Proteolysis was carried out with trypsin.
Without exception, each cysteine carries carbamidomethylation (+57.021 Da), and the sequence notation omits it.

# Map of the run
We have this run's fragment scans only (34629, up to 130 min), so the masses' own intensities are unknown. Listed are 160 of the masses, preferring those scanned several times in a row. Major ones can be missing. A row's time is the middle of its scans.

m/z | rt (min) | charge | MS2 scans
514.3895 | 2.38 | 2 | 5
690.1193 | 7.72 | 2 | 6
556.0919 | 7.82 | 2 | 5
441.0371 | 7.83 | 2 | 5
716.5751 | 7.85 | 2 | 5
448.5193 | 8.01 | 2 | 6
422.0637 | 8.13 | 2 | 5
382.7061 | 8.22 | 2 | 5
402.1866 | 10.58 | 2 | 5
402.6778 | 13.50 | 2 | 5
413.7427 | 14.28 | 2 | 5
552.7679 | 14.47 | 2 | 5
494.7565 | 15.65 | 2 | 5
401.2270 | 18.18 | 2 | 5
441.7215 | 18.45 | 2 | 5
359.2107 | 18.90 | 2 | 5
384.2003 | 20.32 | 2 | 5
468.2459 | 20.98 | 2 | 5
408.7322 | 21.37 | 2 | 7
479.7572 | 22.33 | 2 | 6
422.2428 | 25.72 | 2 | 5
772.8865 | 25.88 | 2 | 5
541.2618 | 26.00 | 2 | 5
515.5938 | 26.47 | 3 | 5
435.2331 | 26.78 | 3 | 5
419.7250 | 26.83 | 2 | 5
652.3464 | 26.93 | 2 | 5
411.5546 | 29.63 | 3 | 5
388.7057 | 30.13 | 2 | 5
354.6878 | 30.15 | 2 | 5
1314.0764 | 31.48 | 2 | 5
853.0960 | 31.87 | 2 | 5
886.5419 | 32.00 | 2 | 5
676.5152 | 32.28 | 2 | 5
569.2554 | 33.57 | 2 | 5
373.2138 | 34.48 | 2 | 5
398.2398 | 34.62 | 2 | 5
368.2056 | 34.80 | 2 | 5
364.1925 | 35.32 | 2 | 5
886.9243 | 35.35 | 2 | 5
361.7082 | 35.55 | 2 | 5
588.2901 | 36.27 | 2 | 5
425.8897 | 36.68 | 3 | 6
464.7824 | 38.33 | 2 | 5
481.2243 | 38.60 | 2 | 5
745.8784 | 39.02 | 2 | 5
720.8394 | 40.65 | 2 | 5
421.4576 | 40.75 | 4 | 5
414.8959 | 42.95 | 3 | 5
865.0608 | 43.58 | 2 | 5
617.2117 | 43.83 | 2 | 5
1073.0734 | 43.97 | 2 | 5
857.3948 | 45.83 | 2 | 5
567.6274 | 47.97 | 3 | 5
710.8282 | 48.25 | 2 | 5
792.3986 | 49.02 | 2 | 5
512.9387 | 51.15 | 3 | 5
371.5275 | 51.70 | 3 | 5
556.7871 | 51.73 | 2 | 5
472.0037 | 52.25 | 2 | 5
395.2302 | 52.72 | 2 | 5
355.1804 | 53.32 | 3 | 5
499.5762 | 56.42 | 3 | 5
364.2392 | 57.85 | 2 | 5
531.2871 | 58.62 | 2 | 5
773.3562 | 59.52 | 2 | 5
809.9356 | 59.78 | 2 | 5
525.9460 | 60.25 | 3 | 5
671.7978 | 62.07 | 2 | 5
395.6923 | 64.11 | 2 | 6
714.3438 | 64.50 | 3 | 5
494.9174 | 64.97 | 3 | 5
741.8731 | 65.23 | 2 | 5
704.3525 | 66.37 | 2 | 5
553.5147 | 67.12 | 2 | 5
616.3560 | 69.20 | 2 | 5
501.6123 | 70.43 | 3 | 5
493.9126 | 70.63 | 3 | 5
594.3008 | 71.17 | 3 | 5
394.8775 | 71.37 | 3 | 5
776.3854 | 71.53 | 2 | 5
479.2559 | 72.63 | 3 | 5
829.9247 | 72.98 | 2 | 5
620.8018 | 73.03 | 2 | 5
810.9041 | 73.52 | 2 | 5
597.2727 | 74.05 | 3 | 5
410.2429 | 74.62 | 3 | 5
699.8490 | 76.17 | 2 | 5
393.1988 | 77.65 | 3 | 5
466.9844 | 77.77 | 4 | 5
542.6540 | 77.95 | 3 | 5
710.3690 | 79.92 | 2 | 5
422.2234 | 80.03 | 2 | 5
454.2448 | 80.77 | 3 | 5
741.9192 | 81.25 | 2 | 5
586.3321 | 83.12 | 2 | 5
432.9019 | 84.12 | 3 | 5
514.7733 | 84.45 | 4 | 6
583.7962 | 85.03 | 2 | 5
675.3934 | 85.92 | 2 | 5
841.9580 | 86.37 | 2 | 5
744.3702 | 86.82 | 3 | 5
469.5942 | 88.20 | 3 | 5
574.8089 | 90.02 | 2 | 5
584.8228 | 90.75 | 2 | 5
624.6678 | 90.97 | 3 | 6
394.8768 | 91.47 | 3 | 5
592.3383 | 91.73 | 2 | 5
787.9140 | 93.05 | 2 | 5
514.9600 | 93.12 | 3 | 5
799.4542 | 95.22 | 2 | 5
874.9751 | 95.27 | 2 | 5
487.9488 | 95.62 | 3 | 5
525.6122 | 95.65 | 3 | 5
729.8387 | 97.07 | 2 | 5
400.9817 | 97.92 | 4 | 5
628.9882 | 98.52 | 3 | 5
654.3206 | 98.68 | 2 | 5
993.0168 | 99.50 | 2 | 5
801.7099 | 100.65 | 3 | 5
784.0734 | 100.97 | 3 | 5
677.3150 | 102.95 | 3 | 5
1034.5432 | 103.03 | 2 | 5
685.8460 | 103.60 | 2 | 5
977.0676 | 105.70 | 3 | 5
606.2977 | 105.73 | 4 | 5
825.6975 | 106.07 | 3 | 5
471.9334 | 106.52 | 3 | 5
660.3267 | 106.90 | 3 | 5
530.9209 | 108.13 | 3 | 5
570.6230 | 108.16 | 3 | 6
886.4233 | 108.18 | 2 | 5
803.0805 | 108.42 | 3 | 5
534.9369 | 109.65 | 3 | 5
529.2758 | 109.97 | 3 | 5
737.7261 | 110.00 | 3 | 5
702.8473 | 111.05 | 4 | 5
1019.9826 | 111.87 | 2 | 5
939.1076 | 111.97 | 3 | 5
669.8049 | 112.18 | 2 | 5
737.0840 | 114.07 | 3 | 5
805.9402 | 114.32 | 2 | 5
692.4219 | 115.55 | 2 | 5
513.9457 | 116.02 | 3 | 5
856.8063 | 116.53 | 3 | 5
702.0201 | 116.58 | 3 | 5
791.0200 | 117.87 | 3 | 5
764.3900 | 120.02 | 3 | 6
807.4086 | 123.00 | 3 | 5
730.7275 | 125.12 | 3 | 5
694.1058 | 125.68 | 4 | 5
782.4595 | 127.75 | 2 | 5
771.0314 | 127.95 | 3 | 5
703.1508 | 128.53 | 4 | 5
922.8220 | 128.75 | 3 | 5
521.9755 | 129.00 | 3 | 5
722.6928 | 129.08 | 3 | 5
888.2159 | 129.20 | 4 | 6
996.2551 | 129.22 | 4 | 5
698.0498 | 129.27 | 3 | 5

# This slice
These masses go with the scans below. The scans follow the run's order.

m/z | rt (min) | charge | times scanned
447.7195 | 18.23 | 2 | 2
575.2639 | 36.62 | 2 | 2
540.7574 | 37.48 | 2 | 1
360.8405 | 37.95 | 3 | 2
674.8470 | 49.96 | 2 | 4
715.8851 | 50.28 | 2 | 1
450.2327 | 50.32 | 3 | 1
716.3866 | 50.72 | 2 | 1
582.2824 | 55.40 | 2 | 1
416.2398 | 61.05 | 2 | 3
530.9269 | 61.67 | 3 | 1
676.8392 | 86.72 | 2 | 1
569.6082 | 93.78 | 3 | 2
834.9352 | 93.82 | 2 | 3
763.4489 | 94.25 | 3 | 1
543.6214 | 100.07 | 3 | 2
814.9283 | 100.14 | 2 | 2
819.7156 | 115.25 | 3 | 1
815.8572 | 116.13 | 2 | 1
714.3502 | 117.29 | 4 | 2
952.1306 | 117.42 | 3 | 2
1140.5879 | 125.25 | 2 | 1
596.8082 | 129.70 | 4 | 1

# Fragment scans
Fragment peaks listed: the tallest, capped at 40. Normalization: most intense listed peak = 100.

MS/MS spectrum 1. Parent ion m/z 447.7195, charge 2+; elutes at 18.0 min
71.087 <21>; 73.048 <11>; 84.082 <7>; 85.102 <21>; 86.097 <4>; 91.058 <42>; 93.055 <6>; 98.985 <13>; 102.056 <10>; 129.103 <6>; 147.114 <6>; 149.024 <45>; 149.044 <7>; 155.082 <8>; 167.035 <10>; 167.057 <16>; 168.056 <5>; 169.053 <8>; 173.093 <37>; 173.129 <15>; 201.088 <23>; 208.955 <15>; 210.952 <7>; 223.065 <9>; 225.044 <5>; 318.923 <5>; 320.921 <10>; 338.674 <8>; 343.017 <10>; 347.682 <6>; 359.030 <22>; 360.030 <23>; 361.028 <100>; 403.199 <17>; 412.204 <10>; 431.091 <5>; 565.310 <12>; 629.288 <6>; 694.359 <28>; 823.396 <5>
Peptide call: AEEFRDK
Match confidence: 98%
Lower-ranked matches: none in contention
Peak assignments: 173.093 -> a2+, 694.359 -> y5+, 201.088 -> b2+, 403.199 -> y6-H2O++, 565.310 -> y4+, 102.056 -> Imm-E, 412.204 -> y6++, 338.674 -> y5-H2O++, 84.082 -> Imm-K-NH3, 347.682 -> y5++, 147.114 -> y1+, 129.103 -> y1-H2O+, 823.396 -> y6+

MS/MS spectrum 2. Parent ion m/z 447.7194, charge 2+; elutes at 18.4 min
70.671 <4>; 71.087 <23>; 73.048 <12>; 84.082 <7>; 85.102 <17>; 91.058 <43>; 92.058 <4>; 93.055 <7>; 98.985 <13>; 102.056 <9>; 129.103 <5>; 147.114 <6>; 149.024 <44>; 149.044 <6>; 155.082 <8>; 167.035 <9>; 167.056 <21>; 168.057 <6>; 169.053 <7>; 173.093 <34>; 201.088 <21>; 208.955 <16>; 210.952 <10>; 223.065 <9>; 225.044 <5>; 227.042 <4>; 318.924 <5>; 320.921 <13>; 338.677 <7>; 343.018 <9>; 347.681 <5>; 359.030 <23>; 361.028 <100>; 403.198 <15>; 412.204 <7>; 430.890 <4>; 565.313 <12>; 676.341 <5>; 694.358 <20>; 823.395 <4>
The same precursor as scan 1 and at about the same time. Shared peaks include that scan's b2+, y1+, y4+, y5+, y5++, y6+ and y6++.
Peptide call: AEEFRDK
Match confidence: 95%
Lower-ranked matches: none in contention
Peak assignments: 173.093 -> a2+, 201.088 -> b2+, 694.358 -> y5+, 403.198 -> y6-H2O++, 565.313 -> y4+, 102.056 -> Imm-E, 84.082 -> Imm-K-NH3, 412.204 -> y6++, 338.677 -> y5-H2O++, 147.114 -> y1+, 347.681 -> y5++, 676.341 -> y5-H2O+, 129.103 -> y1-H2O+, 823.395 -> y6+

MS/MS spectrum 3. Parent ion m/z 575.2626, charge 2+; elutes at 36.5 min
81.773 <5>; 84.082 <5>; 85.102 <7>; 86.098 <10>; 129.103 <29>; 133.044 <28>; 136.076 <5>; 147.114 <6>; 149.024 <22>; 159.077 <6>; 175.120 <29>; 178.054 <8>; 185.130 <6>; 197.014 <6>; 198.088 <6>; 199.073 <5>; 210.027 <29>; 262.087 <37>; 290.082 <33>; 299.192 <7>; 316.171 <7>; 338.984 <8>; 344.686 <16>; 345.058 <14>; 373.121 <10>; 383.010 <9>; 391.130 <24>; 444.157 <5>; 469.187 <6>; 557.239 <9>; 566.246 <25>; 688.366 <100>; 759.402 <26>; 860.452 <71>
Peptide call: CETAPSEISR
Match confidence: 90%
Lower-ranked matches: none in contention
Peak assignments: 688.366 -> y6+, 860.452 -> y8+, 262.087 -> a2+, 290.082 -> b2+, 175.120 -> y1+, 133.044 -> a1+, 759.402 -> y7+, 391.130 -> b3+, 344.686 -> y6++, 373.121 -> b3-H2O+, 86.098 -> Imm-L/I, 444.157 -> b4-H2O+

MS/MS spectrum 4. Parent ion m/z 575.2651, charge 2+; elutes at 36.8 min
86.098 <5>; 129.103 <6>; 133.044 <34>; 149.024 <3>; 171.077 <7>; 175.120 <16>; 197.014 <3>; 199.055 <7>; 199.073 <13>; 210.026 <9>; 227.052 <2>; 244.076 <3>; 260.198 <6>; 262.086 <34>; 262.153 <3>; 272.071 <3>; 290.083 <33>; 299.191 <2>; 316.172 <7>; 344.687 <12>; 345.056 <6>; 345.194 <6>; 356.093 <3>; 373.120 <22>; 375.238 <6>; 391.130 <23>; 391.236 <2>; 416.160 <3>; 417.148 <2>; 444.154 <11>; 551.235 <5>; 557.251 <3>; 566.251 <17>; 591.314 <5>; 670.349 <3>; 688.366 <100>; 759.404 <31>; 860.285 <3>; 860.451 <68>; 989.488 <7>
The same precursor as scan 3 and at about the same time. Shared peaks include that scan's b2+, b3+, y1+, y6+, y6++, y7+ and y8+.
Peptide call: CETAPSEISR
Match confidence: 99%
Lower-ranked matches: none in contention
Peak assignments: 688.366 -> y6+, 860.451 -> y8+, 262.086 -> a2+, 133.044 -> a1+, 290.083 -> b2+, 759.404 -> y7+, 391.130 -> b3+, 373.120 -> b3-H2O+, 175.120 -> y1+, 344.687 -> y6++, 444.154 -> b4-H2O+, 989.488 -> y9+, 375.238 -> y3+, 86.098 -> Imm-L/I, 591.314 -> y5+, 262.153 -> y2+, 272.071 -> b2-H2O+

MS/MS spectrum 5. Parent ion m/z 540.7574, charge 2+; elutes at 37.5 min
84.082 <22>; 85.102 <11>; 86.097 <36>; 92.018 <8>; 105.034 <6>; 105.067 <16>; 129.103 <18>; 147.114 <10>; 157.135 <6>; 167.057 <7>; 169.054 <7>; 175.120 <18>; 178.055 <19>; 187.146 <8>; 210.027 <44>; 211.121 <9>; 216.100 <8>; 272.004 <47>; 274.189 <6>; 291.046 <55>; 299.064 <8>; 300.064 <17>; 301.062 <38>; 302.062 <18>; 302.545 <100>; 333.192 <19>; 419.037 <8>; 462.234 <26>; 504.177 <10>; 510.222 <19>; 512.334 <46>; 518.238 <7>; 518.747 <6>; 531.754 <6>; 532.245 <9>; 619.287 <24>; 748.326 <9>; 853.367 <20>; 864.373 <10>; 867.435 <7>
Peptide call: ARFEDETGR
Match confidence: 98%
Lower-ranked matches: none in contention
Peak assignments: 462.234 -> y4+, 619.287 -> b5+, 853.367 -> y7+, 333.192 -> y3+, 175.120 -> y1+, 211.121 -> b2-NH3+, 532.245 -> p-NH3++, 748.326 -> b6+, 531.754 -> p-H2O++

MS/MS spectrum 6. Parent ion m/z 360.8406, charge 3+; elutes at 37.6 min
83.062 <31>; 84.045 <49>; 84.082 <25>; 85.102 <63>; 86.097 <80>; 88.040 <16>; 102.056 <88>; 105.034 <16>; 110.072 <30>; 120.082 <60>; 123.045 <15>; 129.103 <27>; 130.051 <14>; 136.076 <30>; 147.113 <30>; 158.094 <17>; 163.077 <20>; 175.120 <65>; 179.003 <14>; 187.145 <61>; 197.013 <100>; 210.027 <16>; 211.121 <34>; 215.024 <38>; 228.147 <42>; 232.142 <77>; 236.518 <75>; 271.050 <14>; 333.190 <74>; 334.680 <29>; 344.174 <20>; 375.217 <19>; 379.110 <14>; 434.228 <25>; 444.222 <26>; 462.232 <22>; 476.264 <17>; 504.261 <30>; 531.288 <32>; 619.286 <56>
The same neutral mass as scan 5, at another charge and at about the same time. The peaks in common include that scan's b5+, y1+, y3+ and y4+.
Peptide call: ARFEDETGR
Match confidence: 99%
Lower-ranked matches: none in contention
Peak assignments: 102.056 -> Imm-E, 232.142 -> y2+, 333.190 -> y3+, 175.120 -> y1+, 120.082 -> Imm-F, 619.286 -> b5+, 84.045 -> Imm-E-H2O, 228.147 -> b2+, 211.121 -> b2-NH3+, 504.261 -> b4+, 444.222 -> y4-H2O+, 462.232 -> y4+, 375.217 -> b3+, 476.264 -> a4+, 158.094 -> y1-NH3+, 88.040 -> Imm-D

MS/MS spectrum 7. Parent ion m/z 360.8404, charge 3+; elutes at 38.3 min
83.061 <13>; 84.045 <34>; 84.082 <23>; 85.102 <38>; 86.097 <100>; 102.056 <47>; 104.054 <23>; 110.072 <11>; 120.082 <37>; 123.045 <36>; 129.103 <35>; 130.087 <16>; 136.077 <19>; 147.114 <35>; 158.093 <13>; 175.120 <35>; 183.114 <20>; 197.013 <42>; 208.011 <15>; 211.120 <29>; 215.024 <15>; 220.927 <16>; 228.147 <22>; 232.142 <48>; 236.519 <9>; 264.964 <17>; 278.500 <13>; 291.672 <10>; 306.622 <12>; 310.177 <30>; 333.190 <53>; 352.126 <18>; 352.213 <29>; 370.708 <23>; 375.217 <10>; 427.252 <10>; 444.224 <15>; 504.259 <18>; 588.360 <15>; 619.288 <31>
Same precursor as scan 6. The peaks in common include scan 6's b2+, b3+, b4+, b5+, y1+, y2+ and y3+.
Peptide call: ARFEDETGR
Match confidence: 99%
Lower-ranked matches: none in contention
Peak assignments: 333.190 -> y3+, 232.142 -> y2+, 102.056 -> Imm-E, 120.082 -> Imm-F, 175.120 -> y1+, 84.045 -> Imm-E-H2O, 619.288 -> b5+, 211.120 -> b2-NH3+, 228.147 -> b2+, 504.259 -> b4+, 444.224 -> y4-H2O+, 158.093 -> y1-NH3+, 375.217 -> b3+

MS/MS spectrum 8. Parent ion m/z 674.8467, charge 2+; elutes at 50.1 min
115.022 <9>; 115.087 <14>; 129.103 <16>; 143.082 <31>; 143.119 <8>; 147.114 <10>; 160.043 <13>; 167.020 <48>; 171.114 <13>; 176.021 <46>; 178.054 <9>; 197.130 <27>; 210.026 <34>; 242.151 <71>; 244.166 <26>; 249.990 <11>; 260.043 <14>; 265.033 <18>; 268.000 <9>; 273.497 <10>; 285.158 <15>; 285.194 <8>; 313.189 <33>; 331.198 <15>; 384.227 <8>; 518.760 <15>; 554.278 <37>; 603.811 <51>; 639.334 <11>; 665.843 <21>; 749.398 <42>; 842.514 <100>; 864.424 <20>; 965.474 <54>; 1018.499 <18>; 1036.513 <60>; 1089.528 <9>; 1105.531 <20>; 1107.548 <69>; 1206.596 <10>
Peptide call: AAVAATDFRDSPK
Match confidence: 99%
Lower-ranked matches: none in contention
Peak assignments: 242.151 -> b3+, 1107.548 -> y10+, 1036.513 -> y9+, 965.474 -> y8+, 603.811 -> y11++, 749.398 -> y6+, 554.278 -> y10++, 313.189 -> b4+, 143.082 -> b2+, 244.166 -> y2+, 665.843 -> p-H2O++, 864.424 -> y7+, 1105.531 -> b11+, 1018.499 -> b10+, 129.103 -> y1-H2O+, 518.760 -> y9++, 331.198 -> y3+, 115.087 -> a2+, 171.114 -> internal-AV, 639.334 -> y12++, 147.114 -> y1+, 1089.528 -> y10-H2O+, 143.119 -> internal-AV-CO, 384.227 -> b5+, 285.194 -> a4+

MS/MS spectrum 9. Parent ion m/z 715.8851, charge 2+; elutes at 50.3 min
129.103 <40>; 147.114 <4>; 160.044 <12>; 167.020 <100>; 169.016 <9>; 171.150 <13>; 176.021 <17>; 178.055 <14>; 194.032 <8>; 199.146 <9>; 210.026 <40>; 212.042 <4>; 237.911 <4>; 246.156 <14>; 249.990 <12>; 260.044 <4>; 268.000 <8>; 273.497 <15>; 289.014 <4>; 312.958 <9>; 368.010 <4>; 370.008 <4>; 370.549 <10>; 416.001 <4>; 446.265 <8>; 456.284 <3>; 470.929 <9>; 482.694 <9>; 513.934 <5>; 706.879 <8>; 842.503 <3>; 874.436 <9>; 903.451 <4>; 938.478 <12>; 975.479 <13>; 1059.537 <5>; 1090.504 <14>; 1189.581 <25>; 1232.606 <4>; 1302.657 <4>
Peptide call: KIVDTGSAQVADAR
Match confidence: 90%
Lower-ranked matches: none in contention
Peak assignments: 1189.581 -> y12+, 246.156 -> y2+, 1090.504 -> y11+, 975.479 -> y10+, 874.436 -> y9+, 706.879 -> p-H2O++, 1302.657 -> y13+, 456.284 -> b4+

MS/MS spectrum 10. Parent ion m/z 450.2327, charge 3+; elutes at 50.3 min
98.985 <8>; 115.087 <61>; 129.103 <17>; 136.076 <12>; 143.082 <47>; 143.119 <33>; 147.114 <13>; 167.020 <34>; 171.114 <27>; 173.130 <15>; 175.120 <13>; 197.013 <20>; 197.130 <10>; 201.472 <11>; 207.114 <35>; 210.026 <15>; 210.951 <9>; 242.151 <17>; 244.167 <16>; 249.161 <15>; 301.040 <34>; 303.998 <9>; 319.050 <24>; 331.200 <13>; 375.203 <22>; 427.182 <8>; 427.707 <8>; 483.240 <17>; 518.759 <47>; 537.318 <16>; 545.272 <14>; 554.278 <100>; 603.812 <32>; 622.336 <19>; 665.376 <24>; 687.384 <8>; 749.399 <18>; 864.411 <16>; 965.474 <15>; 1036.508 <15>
Same neutral mass as scan 8, in a different charge state and at about the same time. Recurring here: that scan's y2+, y3+, y6+, y8+, y9+, y9++, y10++ and y11++.
Peptide call: AAVAATDFRDSPK
Match confidence: 99%
Lower-ranked matches: none in contention
Peak assignments: 554.278 -> y10++, 115.087 -> a2+, 518.759 -> y9++, 143.082 -> b2+, 143.119 -> internal-AV-CO, 603.812 -> y11++, 171.114 -> internal-AV, 375.203 -> y6++, 749.399 -> y6+, 129.103 -> y1-H2O+, 483.240 -> y8++, 242.151 -> b3+, 244.167 -> y2+, 1036.508 -> y9+, 965.474 -> y8+, 545.272 -> y10-H2O++, 147.114 -> y1+, 331.200 -> y3+

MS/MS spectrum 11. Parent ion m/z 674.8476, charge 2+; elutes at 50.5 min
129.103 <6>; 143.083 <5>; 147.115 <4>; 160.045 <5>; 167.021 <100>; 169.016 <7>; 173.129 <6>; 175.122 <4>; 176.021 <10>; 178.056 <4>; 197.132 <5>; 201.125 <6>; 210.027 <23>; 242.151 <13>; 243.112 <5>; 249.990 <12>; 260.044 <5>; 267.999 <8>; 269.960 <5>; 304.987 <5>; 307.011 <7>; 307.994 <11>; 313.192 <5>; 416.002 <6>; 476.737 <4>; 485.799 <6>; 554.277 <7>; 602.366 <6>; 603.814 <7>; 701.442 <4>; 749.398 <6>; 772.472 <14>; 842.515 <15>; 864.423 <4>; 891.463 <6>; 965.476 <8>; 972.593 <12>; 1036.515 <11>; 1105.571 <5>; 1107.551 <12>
The same precursor as scan 8 and at about the same time. Shared peaks include that scan's y1+, y6+, y7+, y8+, y9+, y10+, y10++ and y11++.
Peptide call: AAVAATDFRDSPK
Match confidence: 99%
Lower-ranked matches: none in contention
Peak assignments: 242.151 -> b3+, 1107.551 -> y10+, 1036.515 -> y9+, 965.476 -> y8+, 603.814 -> y11++, 554.277 -> y10++, 749.398 -> y6+, 129.103 -> y1-H2O+, 313.192 -> b4+, 143.083 -> b2+, 147.115 -> y1+, 864.423 -> y7+

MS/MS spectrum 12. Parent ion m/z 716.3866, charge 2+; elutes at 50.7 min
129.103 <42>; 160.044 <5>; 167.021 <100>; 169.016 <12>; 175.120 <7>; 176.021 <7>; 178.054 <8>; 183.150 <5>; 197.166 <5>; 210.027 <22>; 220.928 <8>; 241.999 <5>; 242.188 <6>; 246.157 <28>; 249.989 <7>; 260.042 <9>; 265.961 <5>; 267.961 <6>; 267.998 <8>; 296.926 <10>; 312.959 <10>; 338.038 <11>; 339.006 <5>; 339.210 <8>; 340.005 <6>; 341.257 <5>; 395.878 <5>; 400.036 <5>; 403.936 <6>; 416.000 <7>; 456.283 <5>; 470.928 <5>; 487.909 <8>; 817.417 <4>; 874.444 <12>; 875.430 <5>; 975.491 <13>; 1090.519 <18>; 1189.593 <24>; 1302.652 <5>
Peptide call: KIVDTGSAQVADAR selected as M+1
Match confidence: 99%
Lower-ranked matches: none in contention
Peak assignments: 246.157 -> y2+, 1189.593 -> y12+, 1090.519 -> y11+, 975.491 -> y10+, 874.444 -> y9+, 175.120 -> y1+, 242.188 -> b2+, 456.283 -> b4+, 341.257 -> b3+, 817.417 -> y8+

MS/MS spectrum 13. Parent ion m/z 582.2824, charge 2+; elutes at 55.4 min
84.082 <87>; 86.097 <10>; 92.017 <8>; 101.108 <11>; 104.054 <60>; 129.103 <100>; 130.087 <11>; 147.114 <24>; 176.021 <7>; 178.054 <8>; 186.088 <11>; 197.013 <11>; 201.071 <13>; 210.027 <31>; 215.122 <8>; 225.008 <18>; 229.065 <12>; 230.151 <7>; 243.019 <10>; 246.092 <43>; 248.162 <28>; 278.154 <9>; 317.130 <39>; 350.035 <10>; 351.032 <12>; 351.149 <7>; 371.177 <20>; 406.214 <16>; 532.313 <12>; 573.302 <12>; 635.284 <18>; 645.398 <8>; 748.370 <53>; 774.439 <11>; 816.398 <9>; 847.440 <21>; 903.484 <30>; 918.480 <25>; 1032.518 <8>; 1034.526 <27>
Peptide call: MNAVLNDGAMK
Match confidence: 99%
Lower-ranked matches: none in contention
Peak assignments: 129.103 -> y1-H2O+, 84.082 -> Imm-K-NH3, 104.054 -> Imm-M, 748.370 -> y7+, 246.092 -> b2+, 317.130 -> b3+, 918.480 -> y9+, 147.114 -> y1+, 847.440 -> y8+, 635.284 -> y6+, 406.214 -> y4+, 229.065 -> b2-NH3+, 130.087 -> y1-NH3+, 101.108 -> Imm-K, 186.088 -> internal-NA, 86.097 -> Imm-L/I, 278.154 -> y2+, 1032.518 -> y10+
Further peaks fit a co-eluting peptide: KMEEIANVTK (2+), giving 248.162 -> y2+, 532.313 -> y5+, 645.398 -> y6+, 774.439 -> y7+, 816.398 -> b7+, 903.484 -> y8+, 1034.526 -> y9+

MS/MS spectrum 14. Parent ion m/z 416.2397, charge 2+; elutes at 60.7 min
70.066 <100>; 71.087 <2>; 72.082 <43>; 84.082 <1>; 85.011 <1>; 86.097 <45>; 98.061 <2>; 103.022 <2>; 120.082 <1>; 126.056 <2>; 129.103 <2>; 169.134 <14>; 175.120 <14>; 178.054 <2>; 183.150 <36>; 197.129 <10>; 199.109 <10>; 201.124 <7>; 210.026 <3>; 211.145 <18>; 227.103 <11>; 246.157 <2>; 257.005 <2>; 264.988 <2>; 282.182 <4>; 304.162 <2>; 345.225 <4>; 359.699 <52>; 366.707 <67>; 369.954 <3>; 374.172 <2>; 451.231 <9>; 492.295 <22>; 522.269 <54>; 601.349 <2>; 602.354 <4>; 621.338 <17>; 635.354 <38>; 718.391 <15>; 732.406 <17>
Peptide call: VPLAFER
Match confidence: 99%
Lower-ranked matches: none in contention
Peak assignments: 70.066 -> Imm-P, 366.707 -> y6++, 522.269 -> y4+, 86.097 -> Imm-L/I, 72.082 -> Imm-V, 635.354 -> y5+, 183.150 -> internal-PL-CO, 211.145 -> internal-PL, 732.406 -> y6+, 169.134 -> a2+, 175.120 -> y1+, 197.129 -> b2+, 451.231 -> y3+, 282.182 -> internal-PLA, 304.162 -> y2+, 120.082 -> Imm-F

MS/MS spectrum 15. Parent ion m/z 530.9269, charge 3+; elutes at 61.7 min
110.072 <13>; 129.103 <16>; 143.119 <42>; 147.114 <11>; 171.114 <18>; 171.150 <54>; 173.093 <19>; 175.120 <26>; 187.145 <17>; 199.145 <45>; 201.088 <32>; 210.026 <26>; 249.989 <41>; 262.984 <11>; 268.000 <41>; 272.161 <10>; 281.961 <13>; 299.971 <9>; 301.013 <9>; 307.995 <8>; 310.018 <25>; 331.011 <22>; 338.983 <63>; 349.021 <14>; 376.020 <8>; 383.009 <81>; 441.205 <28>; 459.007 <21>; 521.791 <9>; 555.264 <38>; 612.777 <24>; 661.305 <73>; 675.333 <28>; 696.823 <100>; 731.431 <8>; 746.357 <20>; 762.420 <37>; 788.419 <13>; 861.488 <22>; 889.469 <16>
Peptide call: VVAPDTCRPFSADR
Match confidence: 90%
Lower-ranked matches: none in contention
Peak assignments: 696.823 -> y12++, 661.305 -> y11++, 171.150 -> a2+, 199.145 -> b2+, 555.264 -> y9++, 441.205 -> y11+++, 175.120 -> y1+, 612.777 -> y10++, 746.357 -> y13++
Further peaks fit a co-eluting peptide: GLTLNDAVEK (2+), giving 147.114 -> y1+, 171.114 -> b2+, 272.161 -> b3+, 675.333 -> y6+, 788.419 -> y7+, 889.469 -> y8+

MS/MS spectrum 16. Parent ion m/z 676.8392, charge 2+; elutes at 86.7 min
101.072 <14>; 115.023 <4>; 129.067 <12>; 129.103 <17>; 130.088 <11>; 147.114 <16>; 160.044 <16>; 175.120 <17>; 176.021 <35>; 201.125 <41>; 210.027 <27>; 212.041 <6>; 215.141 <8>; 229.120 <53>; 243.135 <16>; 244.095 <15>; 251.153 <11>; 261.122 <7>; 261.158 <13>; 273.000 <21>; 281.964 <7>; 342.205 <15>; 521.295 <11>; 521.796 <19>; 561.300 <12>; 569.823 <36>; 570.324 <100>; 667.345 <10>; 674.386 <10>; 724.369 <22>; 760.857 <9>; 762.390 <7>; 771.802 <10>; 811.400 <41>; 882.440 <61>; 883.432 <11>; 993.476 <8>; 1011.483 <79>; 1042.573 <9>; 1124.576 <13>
Peptide call: DLIEASGYETVR
Match confidence: 99%
Lower-ranked matches: none in contention
Peak assignments: 1011.483 -> y9+, 882.440 -> y8+, 229.120 -> b2+, 811.400 -> y7+, 201.125 -> a2+, 724.369 -> y6+, 175.120 -> y1+, 243.135 -> internal-IE, 342.205 -> b3+, 1124.576 -> y10+, 667.345 -> y5+, 215.141 -> internal-IE-CO, 993.476 -> y9-H2O+

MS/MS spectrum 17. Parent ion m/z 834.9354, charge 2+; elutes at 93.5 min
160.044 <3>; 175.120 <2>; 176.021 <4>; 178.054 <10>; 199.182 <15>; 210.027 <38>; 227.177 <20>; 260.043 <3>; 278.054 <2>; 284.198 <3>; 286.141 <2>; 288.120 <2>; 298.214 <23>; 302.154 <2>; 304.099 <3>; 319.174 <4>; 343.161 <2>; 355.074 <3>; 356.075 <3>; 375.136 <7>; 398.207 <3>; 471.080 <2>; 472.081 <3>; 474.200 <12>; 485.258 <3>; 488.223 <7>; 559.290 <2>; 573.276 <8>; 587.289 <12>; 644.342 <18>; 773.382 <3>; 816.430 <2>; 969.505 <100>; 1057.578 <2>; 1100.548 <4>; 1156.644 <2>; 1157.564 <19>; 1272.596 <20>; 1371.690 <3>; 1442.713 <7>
Peptide call: LIAVDGMPVEPVEGSR
Match confidence: 99%
Lower-ranked matches: none in contention
Peak assignments: 969.505 -> y9+, 298.214 -> b3+, 227.177 -> b2+, 1272.596 -> y12+, 1157.564 -> y11+, 644.342 -> y6+, 199.182 -> a2+, 1442.713 -> y14+, 1100.548 -> y10+, 319.174 -> y3+, 304.099 -> internal-DGM, 773.382 -> y7+, 485.258 -> y9++, 284.198 -> internal-IAV, 343.161 -> internal-AVDG, 286.141 -> internal-AVD, 175.120 -> y1+

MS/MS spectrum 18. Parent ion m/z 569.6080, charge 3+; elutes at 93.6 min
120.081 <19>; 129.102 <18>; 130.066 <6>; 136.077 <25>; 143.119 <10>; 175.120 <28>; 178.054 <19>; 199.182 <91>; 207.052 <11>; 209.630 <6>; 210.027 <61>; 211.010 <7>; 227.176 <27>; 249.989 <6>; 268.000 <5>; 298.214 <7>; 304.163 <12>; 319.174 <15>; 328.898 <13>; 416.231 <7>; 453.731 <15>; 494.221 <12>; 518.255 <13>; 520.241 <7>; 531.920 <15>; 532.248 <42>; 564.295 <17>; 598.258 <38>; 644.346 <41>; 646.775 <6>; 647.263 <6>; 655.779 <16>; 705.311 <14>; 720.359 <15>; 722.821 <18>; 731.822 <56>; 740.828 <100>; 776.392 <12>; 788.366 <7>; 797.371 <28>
Compared with scan 17, the neutral mass is about 37.95 Da heavier. The peaks in common include that scan's b2+, b3+, y1+, y3+ and y6+.
Peptide call: LIAVDGMPVEPVEGSR, carrying a calcium ion in place of two protons (+37.947 Da) at an undetermined site
Match confidence: 90%
Lower-ranked matches: none in contention
Peak assignments: 740.828 -> y14++, 199.182 -> a2+, 731.822 -> y14-H2O++, 644.346 -> y6+, 598.258 -> y11++, 175.120 -> y1+, 797.371 -> y15++, 227.176 -> b2+, 655.779 -> y12++, 531.920 -> y15+++, 319.174 -> y3+, 705.311 -> y13++, 494.221 -> y14+++, 788.366 -> y15-H2O++, 298.214 -> b3+, 646.775 -> y12-H2O++, 647.263 -> y12-NH3++

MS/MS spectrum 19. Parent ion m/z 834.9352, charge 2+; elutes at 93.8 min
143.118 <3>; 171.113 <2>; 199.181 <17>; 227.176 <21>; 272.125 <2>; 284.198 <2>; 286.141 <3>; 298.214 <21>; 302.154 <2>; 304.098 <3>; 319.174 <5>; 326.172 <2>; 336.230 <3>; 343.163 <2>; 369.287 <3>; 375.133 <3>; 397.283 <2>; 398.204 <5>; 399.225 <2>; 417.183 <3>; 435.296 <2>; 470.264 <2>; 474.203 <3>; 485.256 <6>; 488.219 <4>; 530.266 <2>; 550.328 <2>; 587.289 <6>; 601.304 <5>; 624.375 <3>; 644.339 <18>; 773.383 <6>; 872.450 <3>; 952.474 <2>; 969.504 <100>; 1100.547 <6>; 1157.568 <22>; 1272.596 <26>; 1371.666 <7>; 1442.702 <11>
Same precursor as scan 17 and at about the same time. Recurring here: that scan's y6+, y7+, y9+, y9++, y10+, y11+, y12+ and y14+.
Peptide call: LIAVDGMPVEPVEGSR
Match confidence: 99%
Lower-ranked matches: none in contention
Peak assignments: 969.504 -> y9+, 1272.596 -> y12+, 1157.568 -> y11+, 227.176 -> b2+, 298.214 -> b3+, 644.339 -> y6+, 199.181 -> a2+, 1442.702 -> y14+, 1371.666 -> y13+, 485.256 -> y9++, 773.383 -> y7+, 1100.547 -> y10+, 319.174 -> y3+, 369.287 -> a4+, 872.450 -> y8+, 304.098 -> internal-DGM, 286.141 -> internal-AVD, 143.118 -> internal-AV-CO, 326.172 -> internal-PVE, 399.225 -> internal-IAVD, 272.125 -> internal-VDG, 171.113 -> internal-AV, 397.283 -> b4+, 343.163 -> internal-AVDG, 284.198 -> internal-IAV, 952.474 -> y9-NH3+

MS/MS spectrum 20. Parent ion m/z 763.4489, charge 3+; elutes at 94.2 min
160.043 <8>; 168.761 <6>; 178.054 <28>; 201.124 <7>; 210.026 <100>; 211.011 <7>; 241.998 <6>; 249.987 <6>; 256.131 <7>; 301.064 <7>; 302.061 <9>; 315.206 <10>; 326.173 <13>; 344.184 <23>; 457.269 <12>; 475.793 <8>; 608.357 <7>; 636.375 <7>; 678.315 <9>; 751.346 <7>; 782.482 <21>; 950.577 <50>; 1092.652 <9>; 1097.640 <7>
Peptide call: ITEILAEKPTVAAPASPVALPAK selected as M+1
Match confidence: 90%
Lower-ranked matches: none in contention
Peak assignments: 950.577 -> y10+, 344.184 -> b3+, 782.482 -> y8+, 326.173 -> b3-H2O+, 457.269 -> b4+, 315.206 -> y3+, 1092.652 -> y12+, 475.793 -> y10++, 201.124 -> y2-NH3+, 256.131 -> internal-PAS

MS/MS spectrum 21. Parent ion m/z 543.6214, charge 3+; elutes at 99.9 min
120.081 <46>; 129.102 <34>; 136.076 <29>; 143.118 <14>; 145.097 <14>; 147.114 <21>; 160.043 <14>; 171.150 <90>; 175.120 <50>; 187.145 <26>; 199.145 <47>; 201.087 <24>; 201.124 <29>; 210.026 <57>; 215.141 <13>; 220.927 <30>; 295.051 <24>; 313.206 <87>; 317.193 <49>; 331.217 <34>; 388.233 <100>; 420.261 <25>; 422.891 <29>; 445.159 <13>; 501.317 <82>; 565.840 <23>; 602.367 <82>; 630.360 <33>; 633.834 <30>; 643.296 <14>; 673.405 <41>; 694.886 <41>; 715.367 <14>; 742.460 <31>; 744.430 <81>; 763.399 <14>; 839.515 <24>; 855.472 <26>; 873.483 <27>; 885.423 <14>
Peptide call: VVAEDELEAATLAAAR
Match confidence: 99%
Lower-ranked matches: none in contention
Peak assignments: 388.233 -> y4+, 171.150 -> a2+, 602.367 -> y6+, 501.317 -> y5+, 744.430 -> y8+, 175.120 -> y1+, 317.193 -> y3+, 199.145 -> b2+, 673.405 -> y7+, 873.483 -> y9+, 855.472 -> y9-H2O+, 187.145 -> internal-TL-CO, 201.087 -> internal-AE, 885.423 -> b8+, 643.296 -> b6+, 445.159 -> internal-AEDE, 215.141 -> internal-TL

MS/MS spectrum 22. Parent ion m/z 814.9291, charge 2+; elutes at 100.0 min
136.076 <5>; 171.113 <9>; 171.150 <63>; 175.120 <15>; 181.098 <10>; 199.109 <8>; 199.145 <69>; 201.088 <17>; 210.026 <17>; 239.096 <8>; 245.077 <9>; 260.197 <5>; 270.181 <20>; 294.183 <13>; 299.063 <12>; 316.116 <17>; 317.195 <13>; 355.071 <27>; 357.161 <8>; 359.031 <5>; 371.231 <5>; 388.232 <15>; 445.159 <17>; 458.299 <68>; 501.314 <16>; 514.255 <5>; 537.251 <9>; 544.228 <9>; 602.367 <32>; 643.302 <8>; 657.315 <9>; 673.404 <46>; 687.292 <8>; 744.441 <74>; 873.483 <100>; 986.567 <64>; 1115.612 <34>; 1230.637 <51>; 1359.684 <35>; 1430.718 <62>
The same neutral mass as scan 21, at another charge and at about the same time. The peaks in common include that scan's y1+, y3+, y4+, y5+, y6+, y7+, y8+ and y9+.
Peptide call: VVAEDELEAATLAAAR
Match confidence: 99%
Lower-ranked matches: none in contention
Peak assignments: 873.483 -> y9+, 744.441 -> y8+, 199.145 -> b2+, 986.567 -> y10+, 171.150 -> a2+, 1430.718 -> y14+, 1230.637 -> y12+, 673.404 -> y7+, 1359.684 -> y13+, 1115.612 -> y11+, 602.367 -> y6+, 270.181 -> b3+, 316.116 -> internal-AED, 445.159 -> internal-AEDE, 201.088 -> internal-AE, 501.314 -> y5+, 175.120 -> y1+, 388.232 -> y4+, 317.195 -> y3+, 245.077 -> internal-ED, 171.113 -> internal-VA, 643.302 -> b6+, 514.255 -> b5+

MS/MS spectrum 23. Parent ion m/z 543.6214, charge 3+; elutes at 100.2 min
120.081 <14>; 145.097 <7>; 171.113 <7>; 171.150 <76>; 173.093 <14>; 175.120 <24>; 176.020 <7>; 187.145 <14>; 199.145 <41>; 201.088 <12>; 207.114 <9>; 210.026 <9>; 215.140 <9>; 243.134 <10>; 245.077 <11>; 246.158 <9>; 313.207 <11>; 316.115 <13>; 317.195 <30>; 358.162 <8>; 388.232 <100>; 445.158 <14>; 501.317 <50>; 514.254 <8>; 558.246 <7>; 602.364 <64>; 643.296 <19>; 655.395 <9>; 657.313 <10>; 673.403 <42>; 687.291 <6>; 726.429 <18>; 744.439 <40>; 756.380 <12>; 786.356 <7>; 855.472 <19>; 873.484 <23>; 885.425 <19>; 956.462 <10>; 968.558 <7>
Same precursor as scan 21 and at about the same time. The peaks in common include scan 21's y1+, y3+, y4+, y5+, y6+, y7+, y8+ and y9+.
Peptide call: VVAEDELEAATLAAAR
Match confidence: 99%
Lower-ranked matches: none in contention
Peak assignments: 388.232 -> y4+, 171.150 -> a2+, 602.364 -> y6+, 501.317 -> y5+, 673.403 -> y7+, 199.145 -> b2+, 744.439 -> y8+, 317.195 -> y3+, 175.120 -> y1+, 873.484 -> y9+, 855.472 -> y9-H2O+, 885.425 -> b8+, 643.296 -> b6+, 726.429 -> y8-H2O+, 173.093 -> internal-AT, 187.145 -> internal-TL-CO, 445.158 -> internal-AEDE, 316.115 -> internal-AED, 756.380 -> b7+, 201.088 -> internal-AE, 245.077 -> internal-ED, 956.462 -> b9+, 243.134 -> internal-EL, 215.140 -> internal-TL, 246.158 -> y2+, 655.395 -> y7-H2O+, 358.162 -> internal-DEL, 514.254 -> b5+, 968.558 -> y10-H2O+, 145.097 -> internal-AT-CO, 171.113 -> internal-VA

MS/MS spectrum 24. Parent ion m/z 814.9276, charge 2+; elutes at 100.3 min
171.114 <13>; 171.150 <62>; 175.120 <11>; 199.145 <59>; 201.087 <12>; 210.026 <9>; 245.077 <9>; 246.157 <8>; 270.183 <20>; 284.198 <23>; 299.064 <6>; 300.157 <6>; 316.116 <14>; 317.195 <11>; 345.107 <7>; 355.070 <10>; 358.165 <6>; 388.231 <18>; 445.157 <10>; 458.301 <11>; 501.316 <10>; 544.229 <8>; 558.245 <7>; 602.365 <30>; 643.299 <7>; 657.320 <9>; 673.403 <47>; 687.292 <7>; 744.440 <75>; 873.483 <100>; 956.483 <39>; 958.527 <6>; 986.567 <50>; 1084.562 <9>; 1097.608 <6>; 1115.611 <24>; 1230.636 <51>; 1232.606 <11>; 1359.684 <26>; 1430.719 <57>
Same neutral mass as scan 21, in a different charge state and at about the same time. The peaks in common include scan 21's y1+, y3+, y4+, y5+, y6+, y7+, y8+ and y9+.
Peptide call: VVAEDELEAATLAAAR
Match confidence: 99%
Lower-ranked matches: none in contention
Peak assignments: 873.483 -> y9+, 744.440 -> y8+, 171.150 -> a2+, 199.145 -> b2+, 1430.719 -> y14+, 1230.636 -> y12+, 986.567 -> y10+, 673.403 -> y7+, 602.365 -> y6+, 1359.684 -> y13+, 1115.611 -> y11+, 270.183 -> b3+, 388.231 -> y4+, 316.116 -> internal-AED, 171.114 -> internal-VA, 201.087 -> internal-AE, 175.120 -> y1+, 317.195 -> y3+, 445.157 -> internal-AEDE, 501.316 -> y5+, 245.077 -> internal-ED, 246.157 -> y2+, 643.299 -> b6+, 300.157 -> internal-VAE, 358.165 -> internal-DEL, 1097.608 -> y11-H2O+

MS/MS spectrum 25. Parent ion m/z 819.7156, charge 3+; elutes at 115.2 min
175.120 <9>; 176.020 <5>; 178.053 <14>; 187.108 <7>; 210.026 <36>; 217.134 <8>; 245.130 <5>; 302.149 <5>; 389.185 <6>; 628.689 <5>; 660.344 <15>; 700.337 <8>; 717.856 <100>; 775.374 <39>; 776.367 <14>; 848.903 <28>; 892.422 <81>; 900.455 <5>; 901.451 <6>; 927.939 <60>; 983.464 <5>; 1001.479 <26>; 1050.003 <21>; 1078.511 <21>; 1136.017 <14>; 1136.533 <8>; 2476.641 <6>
Peptide call: VSDGPFASFN[Deamidated]GFVQEVDEERAR
Match confidence: 98%
Lower-ranked matches: none in contention
Peak assignments: 717.856 -> y12++, 892.422 -> y15++, 927.939 -> y16++, 775.374 -> y6+, 848.903 -> y14++, 1001.479 -> y17++, 1050.003 -> y18++, 1078.511 -> y19++, 660.344 -> y5+, 1136.017 -> y20++, 175.120 -> y1+, 217.134 -> internal-PF-CO, 187.108 -> b2+, 302.149 -> internal-GPF, 245.130 -> internal-PF

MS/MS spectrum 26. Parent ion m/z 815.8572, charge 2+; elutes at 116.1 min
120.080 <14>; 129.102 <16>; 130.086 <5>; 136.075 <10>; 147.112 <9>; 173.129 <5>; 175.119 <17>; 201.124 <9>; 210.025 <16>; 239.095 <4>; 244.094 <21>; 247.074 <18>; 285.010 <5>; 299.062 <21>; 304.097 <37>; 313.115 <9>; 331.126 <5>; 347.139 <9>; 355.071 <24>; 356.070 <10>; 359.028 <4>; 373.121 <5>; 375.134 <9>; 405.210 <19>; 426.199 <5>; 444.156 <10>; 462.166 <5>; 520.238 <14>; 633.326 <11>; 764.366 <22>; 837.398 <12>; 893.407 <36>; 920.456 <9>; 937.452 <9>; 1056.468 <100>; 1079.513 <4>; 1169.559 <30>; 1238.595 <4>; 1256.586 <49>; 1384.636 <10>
Peptide call: MDGASIYEMLDTER
Match confidence: 99%
Lower-ranked matches: none in contention
Peak assignments: 1056.468 -> y8+, 1256.586 -> y10+, 304.097 -> b3+, 893.407 -> y7+, 1169.559 -> y9+, 764.366 -> y6+, 244.094 -> internal-DGA, 405.210 -> y3+, 247.074 -> b2+, 175.119 -> y1+, 520.238 -> y4+, 633.326 -> y5+, 444.156 -> b5-H2O+, 136.075 -> Imm-Y, 1384.636 -> y12+, 347.139 -> a4+, 375.134 -> b4+, 201.124 -> internal-SI, 173.129 -> internal-SI-CO, 462.166 -> b5+, 331.126 -> internal-DGAS

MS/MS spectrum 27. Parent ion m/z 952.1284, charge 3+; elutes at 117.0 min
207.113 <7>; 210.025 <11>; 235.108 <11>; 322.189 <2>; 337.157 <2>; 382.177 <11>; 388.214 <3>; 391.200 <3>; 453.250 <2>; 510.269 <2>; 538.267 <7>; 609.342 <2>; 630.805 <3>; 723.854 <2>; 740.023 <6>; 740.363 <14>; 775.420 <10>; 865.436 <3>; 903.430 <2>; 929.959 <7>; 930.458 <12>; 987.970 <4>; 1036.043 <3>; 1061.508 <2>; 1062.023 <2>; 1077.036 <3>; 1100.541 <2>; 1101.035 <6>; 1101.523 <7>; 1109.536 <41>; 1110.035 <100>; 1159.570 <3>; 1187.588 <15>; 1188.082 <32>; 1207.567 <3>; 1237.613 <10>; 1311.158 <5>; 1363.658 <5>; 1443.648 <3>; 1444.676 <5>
Peptide call: YAFVGVPFDEGNIGKPGSEDAPREFR
Match confidence: 90%
Lower-ranked matches: none in contention
Peak assignments: 1110.035 -> y20++ isotope, 1109.536 -> y20++, 1188.082 -> y22++ isotope, 1187.588 -> y22++, 930.458 -> y17++ isotope, 382.177 -> b3+, 235.108 -> b2+, 775.420 -> y6+, 207.113 -> a2+, 929.959 -> y17++, 538.267 -> b5+, 1101.035 -> y20-NH3++, 865.436 -> y16++, 388.214 -> y6++, 630.805 -> y11++, 1100.541 -> y20-H2O++, 510.269 -> a5+, 322.189 -> y2+

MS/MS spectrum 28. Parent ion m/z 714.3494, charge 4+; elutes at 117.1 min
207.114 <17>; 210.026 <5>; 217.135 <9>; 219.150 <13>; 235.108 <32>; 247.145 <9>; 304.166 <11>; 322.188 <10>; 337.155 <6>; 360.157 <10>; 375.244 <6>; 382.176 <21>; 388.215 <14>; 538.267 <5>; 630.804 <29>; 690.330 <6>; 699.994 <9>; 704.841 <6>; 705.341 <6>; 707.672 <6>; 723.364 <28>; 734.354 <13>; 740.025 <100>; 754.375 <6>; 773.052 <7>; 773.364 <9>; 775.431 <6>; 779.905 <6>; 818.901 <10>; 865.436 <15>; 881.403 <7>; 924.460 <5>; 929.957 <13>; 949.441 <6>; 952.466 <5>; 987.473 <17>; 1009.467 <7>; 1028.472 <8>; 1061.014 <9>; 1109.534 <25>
The same neutral mass as scan 27, at another charge and at about the same time. The peaks in common include scan 27's b3+, b5+, y2+, y6++, y11++, y16++, y17++ and y20++.
Peptide call: YAFVGVPFDEGNIGKPGSEDAPREFR
Match confidence: 99%
Lower-ranked matches: none in contention
Peak assignments: 740.025 -> y20+++, 235.108 -> b2+, 630.804 -> y11++, 723.364 -> y13++, 1109.534 -> y20++, 382.176 -> b3+, 987.473 -> y18++, 207.114 -> a2+, 865.436 -> y16++, 388.215 -> y6++, 219.150 -> internal-FV-CO, 929.957 -> y17++, 304.166 -> internal-FVG, 360.157 -> internal-PFD, 322.188 -> y2+, 1061.014 -> y19++, 247.145 -> internal-FV, 773.052 -> y21+++, 779.905 -> y14++, 707.672 -> y19+++, 538.267 -> b5+

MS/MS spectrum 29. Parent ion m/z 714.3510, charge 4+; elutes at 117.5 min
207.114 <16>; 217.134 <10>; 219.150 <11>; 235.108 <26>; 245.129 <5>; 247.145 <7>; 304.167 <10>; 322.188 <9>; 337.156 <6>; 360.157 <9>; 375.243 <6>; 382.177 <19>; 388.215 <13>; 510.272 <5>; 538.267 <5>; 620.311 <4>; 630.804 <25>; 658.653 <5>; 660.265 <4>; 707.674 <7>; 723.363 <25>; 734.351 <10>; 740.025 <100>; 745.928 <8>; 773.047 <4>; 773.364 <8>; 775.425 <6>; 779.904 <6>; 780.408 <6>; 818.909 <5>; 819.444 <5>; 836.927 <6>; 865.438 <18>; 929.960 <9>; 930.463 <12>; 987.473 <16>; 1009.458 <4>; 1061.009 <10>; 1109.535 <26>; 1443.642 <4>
The same precursor as scan 28 and at about the same time. Recurring here: scan 28's y16++, y17++, y18++, y19++, y19+++, y20++, y20+++ and y21+++.
Peptide call: YAFVGVPFDEGNIGKPGSEDAPREFR
Match confidence: 99%
Lower-ranked matches: none in contention
Peak assignments: 740.025 -> y20+++, 235.108 -> b2+, 1109.535 -> y20++, 723.363 -> y13++, 630.804 -> y11++, 382.177 -> b3+, 865.438 -> y16++, 987.473 -> y18++, 207.114 -> a2+, 388.215 -> y6++, 930.463 -> y17++ isotope, 219.150 -> internal-FV-CO, 304.167 -> y4++, 1061.009 -> y19++, 217.134 -> internal-PF-CO, 929.960 -> y17++, 322.188 -> y2+, 360.157 -> internal-PFD, 247.145 -> internal-FV, 707.674 -> y19+++, 775.425 -> y6+, 780.408 -> y14++ isotope, 779.904 -> y14++, 836.927 -> y15++, 538.267 -> b5+, 658.653 -> y18+++, 245.129 -> internal-PF, 510.272 -> a5+, 620.311 -> y17+++, 660.265 -> internal-PFDEGN, 773.047 -> y21+++

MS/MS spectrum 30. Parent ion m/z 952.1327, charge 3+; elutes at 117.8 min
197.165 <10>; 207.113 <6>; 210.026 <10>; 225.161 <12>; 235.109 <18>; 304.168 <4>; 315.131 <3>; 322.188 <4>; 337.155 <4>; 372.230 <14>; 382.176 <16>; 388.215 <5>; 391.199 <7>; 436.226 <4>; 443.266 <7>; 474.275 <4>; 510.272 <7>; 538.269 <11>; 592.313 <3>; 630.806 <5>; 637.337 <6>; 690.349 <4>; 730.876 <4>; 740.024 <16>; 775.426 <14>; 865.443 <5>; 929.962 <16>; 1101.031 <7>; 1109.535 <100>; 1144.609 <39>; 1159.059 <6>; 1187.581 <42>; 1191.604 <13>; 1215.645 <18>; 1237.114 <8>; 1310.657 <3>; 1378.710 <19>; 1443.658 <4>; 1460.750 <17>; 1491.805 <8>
Same neutral mass as scan 29, in a different charge state and at about the same time. Shared peaks include that scan's y2+, y4++, y6+, y6++, y11++, y16++, y17++ and y20++.
Peptide call: YAFVGVPFDEGNIGKPGSEDAPREFR
Match confidence: 90%
Lower-ranked matches: none in contention
Peak assignments: 1109.535 -> y20++, 1187.581 -> y22++, 235.109 -> b2+, 382.176 -> b3+, 929.962 -> y17++, 775.426 -> y6+, 538.269 -> b5+, 1237.114 -> y23++, 1101.031 -> y20-NH3++, 510.272 -> a5+, 207.113 -> a2+, 1159.059 -> y21++, 637.337 -> b6+, 865.443 -> y16++, 630.806 -> y11++, 388.215 -> y6++, 304.168 -> y4++, 322.188 -> y2+, 1310.657 -> y24++
Further peaks fit a co-eluting peptide: AGADVLYAPGITDIEMIR (2+), giving 315.131 -> b4+, 690.349 -> b7+, 1144.609 -> y10+, 1215.645 -> y11+, 1378.710 -> y12+

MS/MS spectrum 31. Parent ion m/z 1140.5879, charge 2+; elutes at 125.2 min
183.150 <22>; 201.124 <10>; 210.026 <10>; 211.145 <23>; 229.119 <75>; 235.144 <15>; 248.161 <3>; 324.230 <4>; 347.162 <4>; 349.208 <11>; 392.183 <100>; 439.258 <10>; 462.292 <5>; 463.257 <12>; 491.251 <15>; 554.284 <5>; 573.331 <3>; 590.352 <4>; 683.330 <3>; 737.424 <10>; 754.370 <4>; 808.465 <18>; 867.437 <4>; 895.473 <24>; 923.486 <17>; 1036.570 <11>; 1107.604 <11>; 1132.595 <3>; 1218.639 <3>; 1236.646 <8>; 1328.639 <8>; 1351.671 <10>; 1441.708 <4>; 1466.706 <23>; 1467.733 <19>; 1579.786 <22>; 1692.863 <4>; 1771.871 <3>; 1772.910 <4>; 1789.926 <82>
Peptide call: VEYVPILDDEALDAFQLTTK
Match confidence: 99%
Lower-ranked matches: none in contention
Peak assignments: 392.183 -> b3+, 1789.926 -> y16+, 229.119 -> b2+, 895.473 -> y16++, 1466.706 -> y13+, 211.145 -> internal-PI, 1579.786 -> y14+, 183.150 -> internal-PI-CO, 808.465 -> y7+, 923.486 -> y8+, 491.251 -> b4+, 463.257 -> a4+, 1107.604 -> y10+, 1036.570 -> y9+, 349.208 -> y3+, 1351.671 -> y12+, 737.424 -> y6+, 201.124 -> a2+, 439.258 -> internal-PILD, 1236.646 -> y11+, 462.292 -> y4+, 554.284 -> internal-PILDD, 1692.863 -> y15+, 324.230 -> internal-PIL, 590.352 -> y5+, 1772.910 -> y16-NH3+, 1218.639 -> y11-H2O+, 683.330 -> internal-PILDDE, 248.161 -> y2+, 573.331 -> y5-NH3+

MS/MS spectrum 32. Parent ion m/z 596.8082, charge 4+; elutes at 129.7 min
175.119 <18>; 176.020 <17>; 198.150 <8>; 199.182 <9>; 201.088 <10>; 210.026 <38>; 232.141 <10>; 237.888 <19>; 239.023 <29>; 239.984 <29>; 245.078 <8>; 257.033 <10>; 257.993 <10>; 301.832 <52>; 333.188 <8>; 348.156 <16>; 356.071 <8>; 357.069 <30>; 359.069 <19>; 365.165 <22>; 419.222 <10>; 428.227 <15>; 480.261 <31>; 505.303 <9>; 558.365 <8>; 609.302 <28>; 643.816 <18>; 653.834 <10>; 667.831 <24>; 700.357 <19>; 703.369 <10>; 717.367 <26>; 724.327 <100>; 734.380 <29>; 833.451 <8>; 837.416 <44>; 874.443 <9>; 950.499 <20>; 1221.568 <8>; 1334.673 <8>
Peptide call: DKDYIVKDDEIVIIDEFTGR selected as M+1
Match confidence: 99%
Lower-ranked matches: none in contention
Peak assignments: 724.327 -> y6+, 837.416 -> y7+, 480.261 -> y4+, 734.380 -> b6+, 609.302 -> y5+, 717.367 -> b12++, 667.831 -> b11++, 950.499 -> y8+, 175.119 -> y1+, 232.141 -> y2+, 1334.673 -> b11+, 1221.568 -> b10+, 333.188 -> y3+, 245.078 -> internal-DE

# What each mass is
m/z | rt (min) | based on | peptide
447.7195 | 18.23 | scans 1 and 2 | AEEFRDK
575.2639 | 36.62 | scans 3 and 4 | CETAPSEISR
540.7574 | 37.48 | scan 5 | ARFEDETGR
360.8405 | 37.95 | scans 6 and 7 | ARFEDETGR
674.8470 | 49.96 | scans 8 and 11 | AAVAATDFRDSPK
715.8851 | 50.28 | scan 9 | KIVDTGSAQVADAR
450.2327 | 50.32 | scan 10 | AAVAATDFRDSPK
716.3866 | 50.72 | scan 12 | KIVDTGSAQVADAR selected as M+1
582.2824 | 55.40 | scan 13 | MNAVLNDGAMK
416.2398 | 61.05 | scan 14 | VPLAFER
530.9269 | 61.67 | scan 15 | VVAPDTCRPFSADR
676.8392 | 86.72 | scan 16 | DLIEASGYETVR
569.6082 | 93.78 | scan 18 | LIAVDGMPVEPVEGSR and a calcium ion in place of two protons (+37.947 Da), position not fixed by the fragments
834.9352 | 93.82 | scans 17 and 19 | LIAVDGMPVEPVEGSR
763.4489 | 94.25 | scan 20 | ITEILAEKPTVAAPASPVALPAK selected as M+1
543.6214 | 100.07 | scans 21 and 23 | VVAEDELEAATLAAAR
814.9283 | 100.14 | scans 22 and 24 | VVAEDELEAATLAAAR
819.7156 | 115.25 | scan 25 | VSDGPFASFN[Deamidated]GFVQEVDEERAR
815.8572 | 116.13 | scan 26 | MDGASIYEMLDTER
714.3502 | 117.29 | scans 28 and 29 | YAFVGVPFDEGNIGKPGSEDAPREFR
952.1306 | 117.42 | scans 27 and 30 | YAFVGVPFDEGNIGKPGSEDAPREFR
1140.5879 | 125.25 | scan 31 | VEYVPILDDEALDAFQLTTK
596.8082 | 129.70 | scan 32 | DKDYIVKDDEIVIIDEFTGR selected as M+1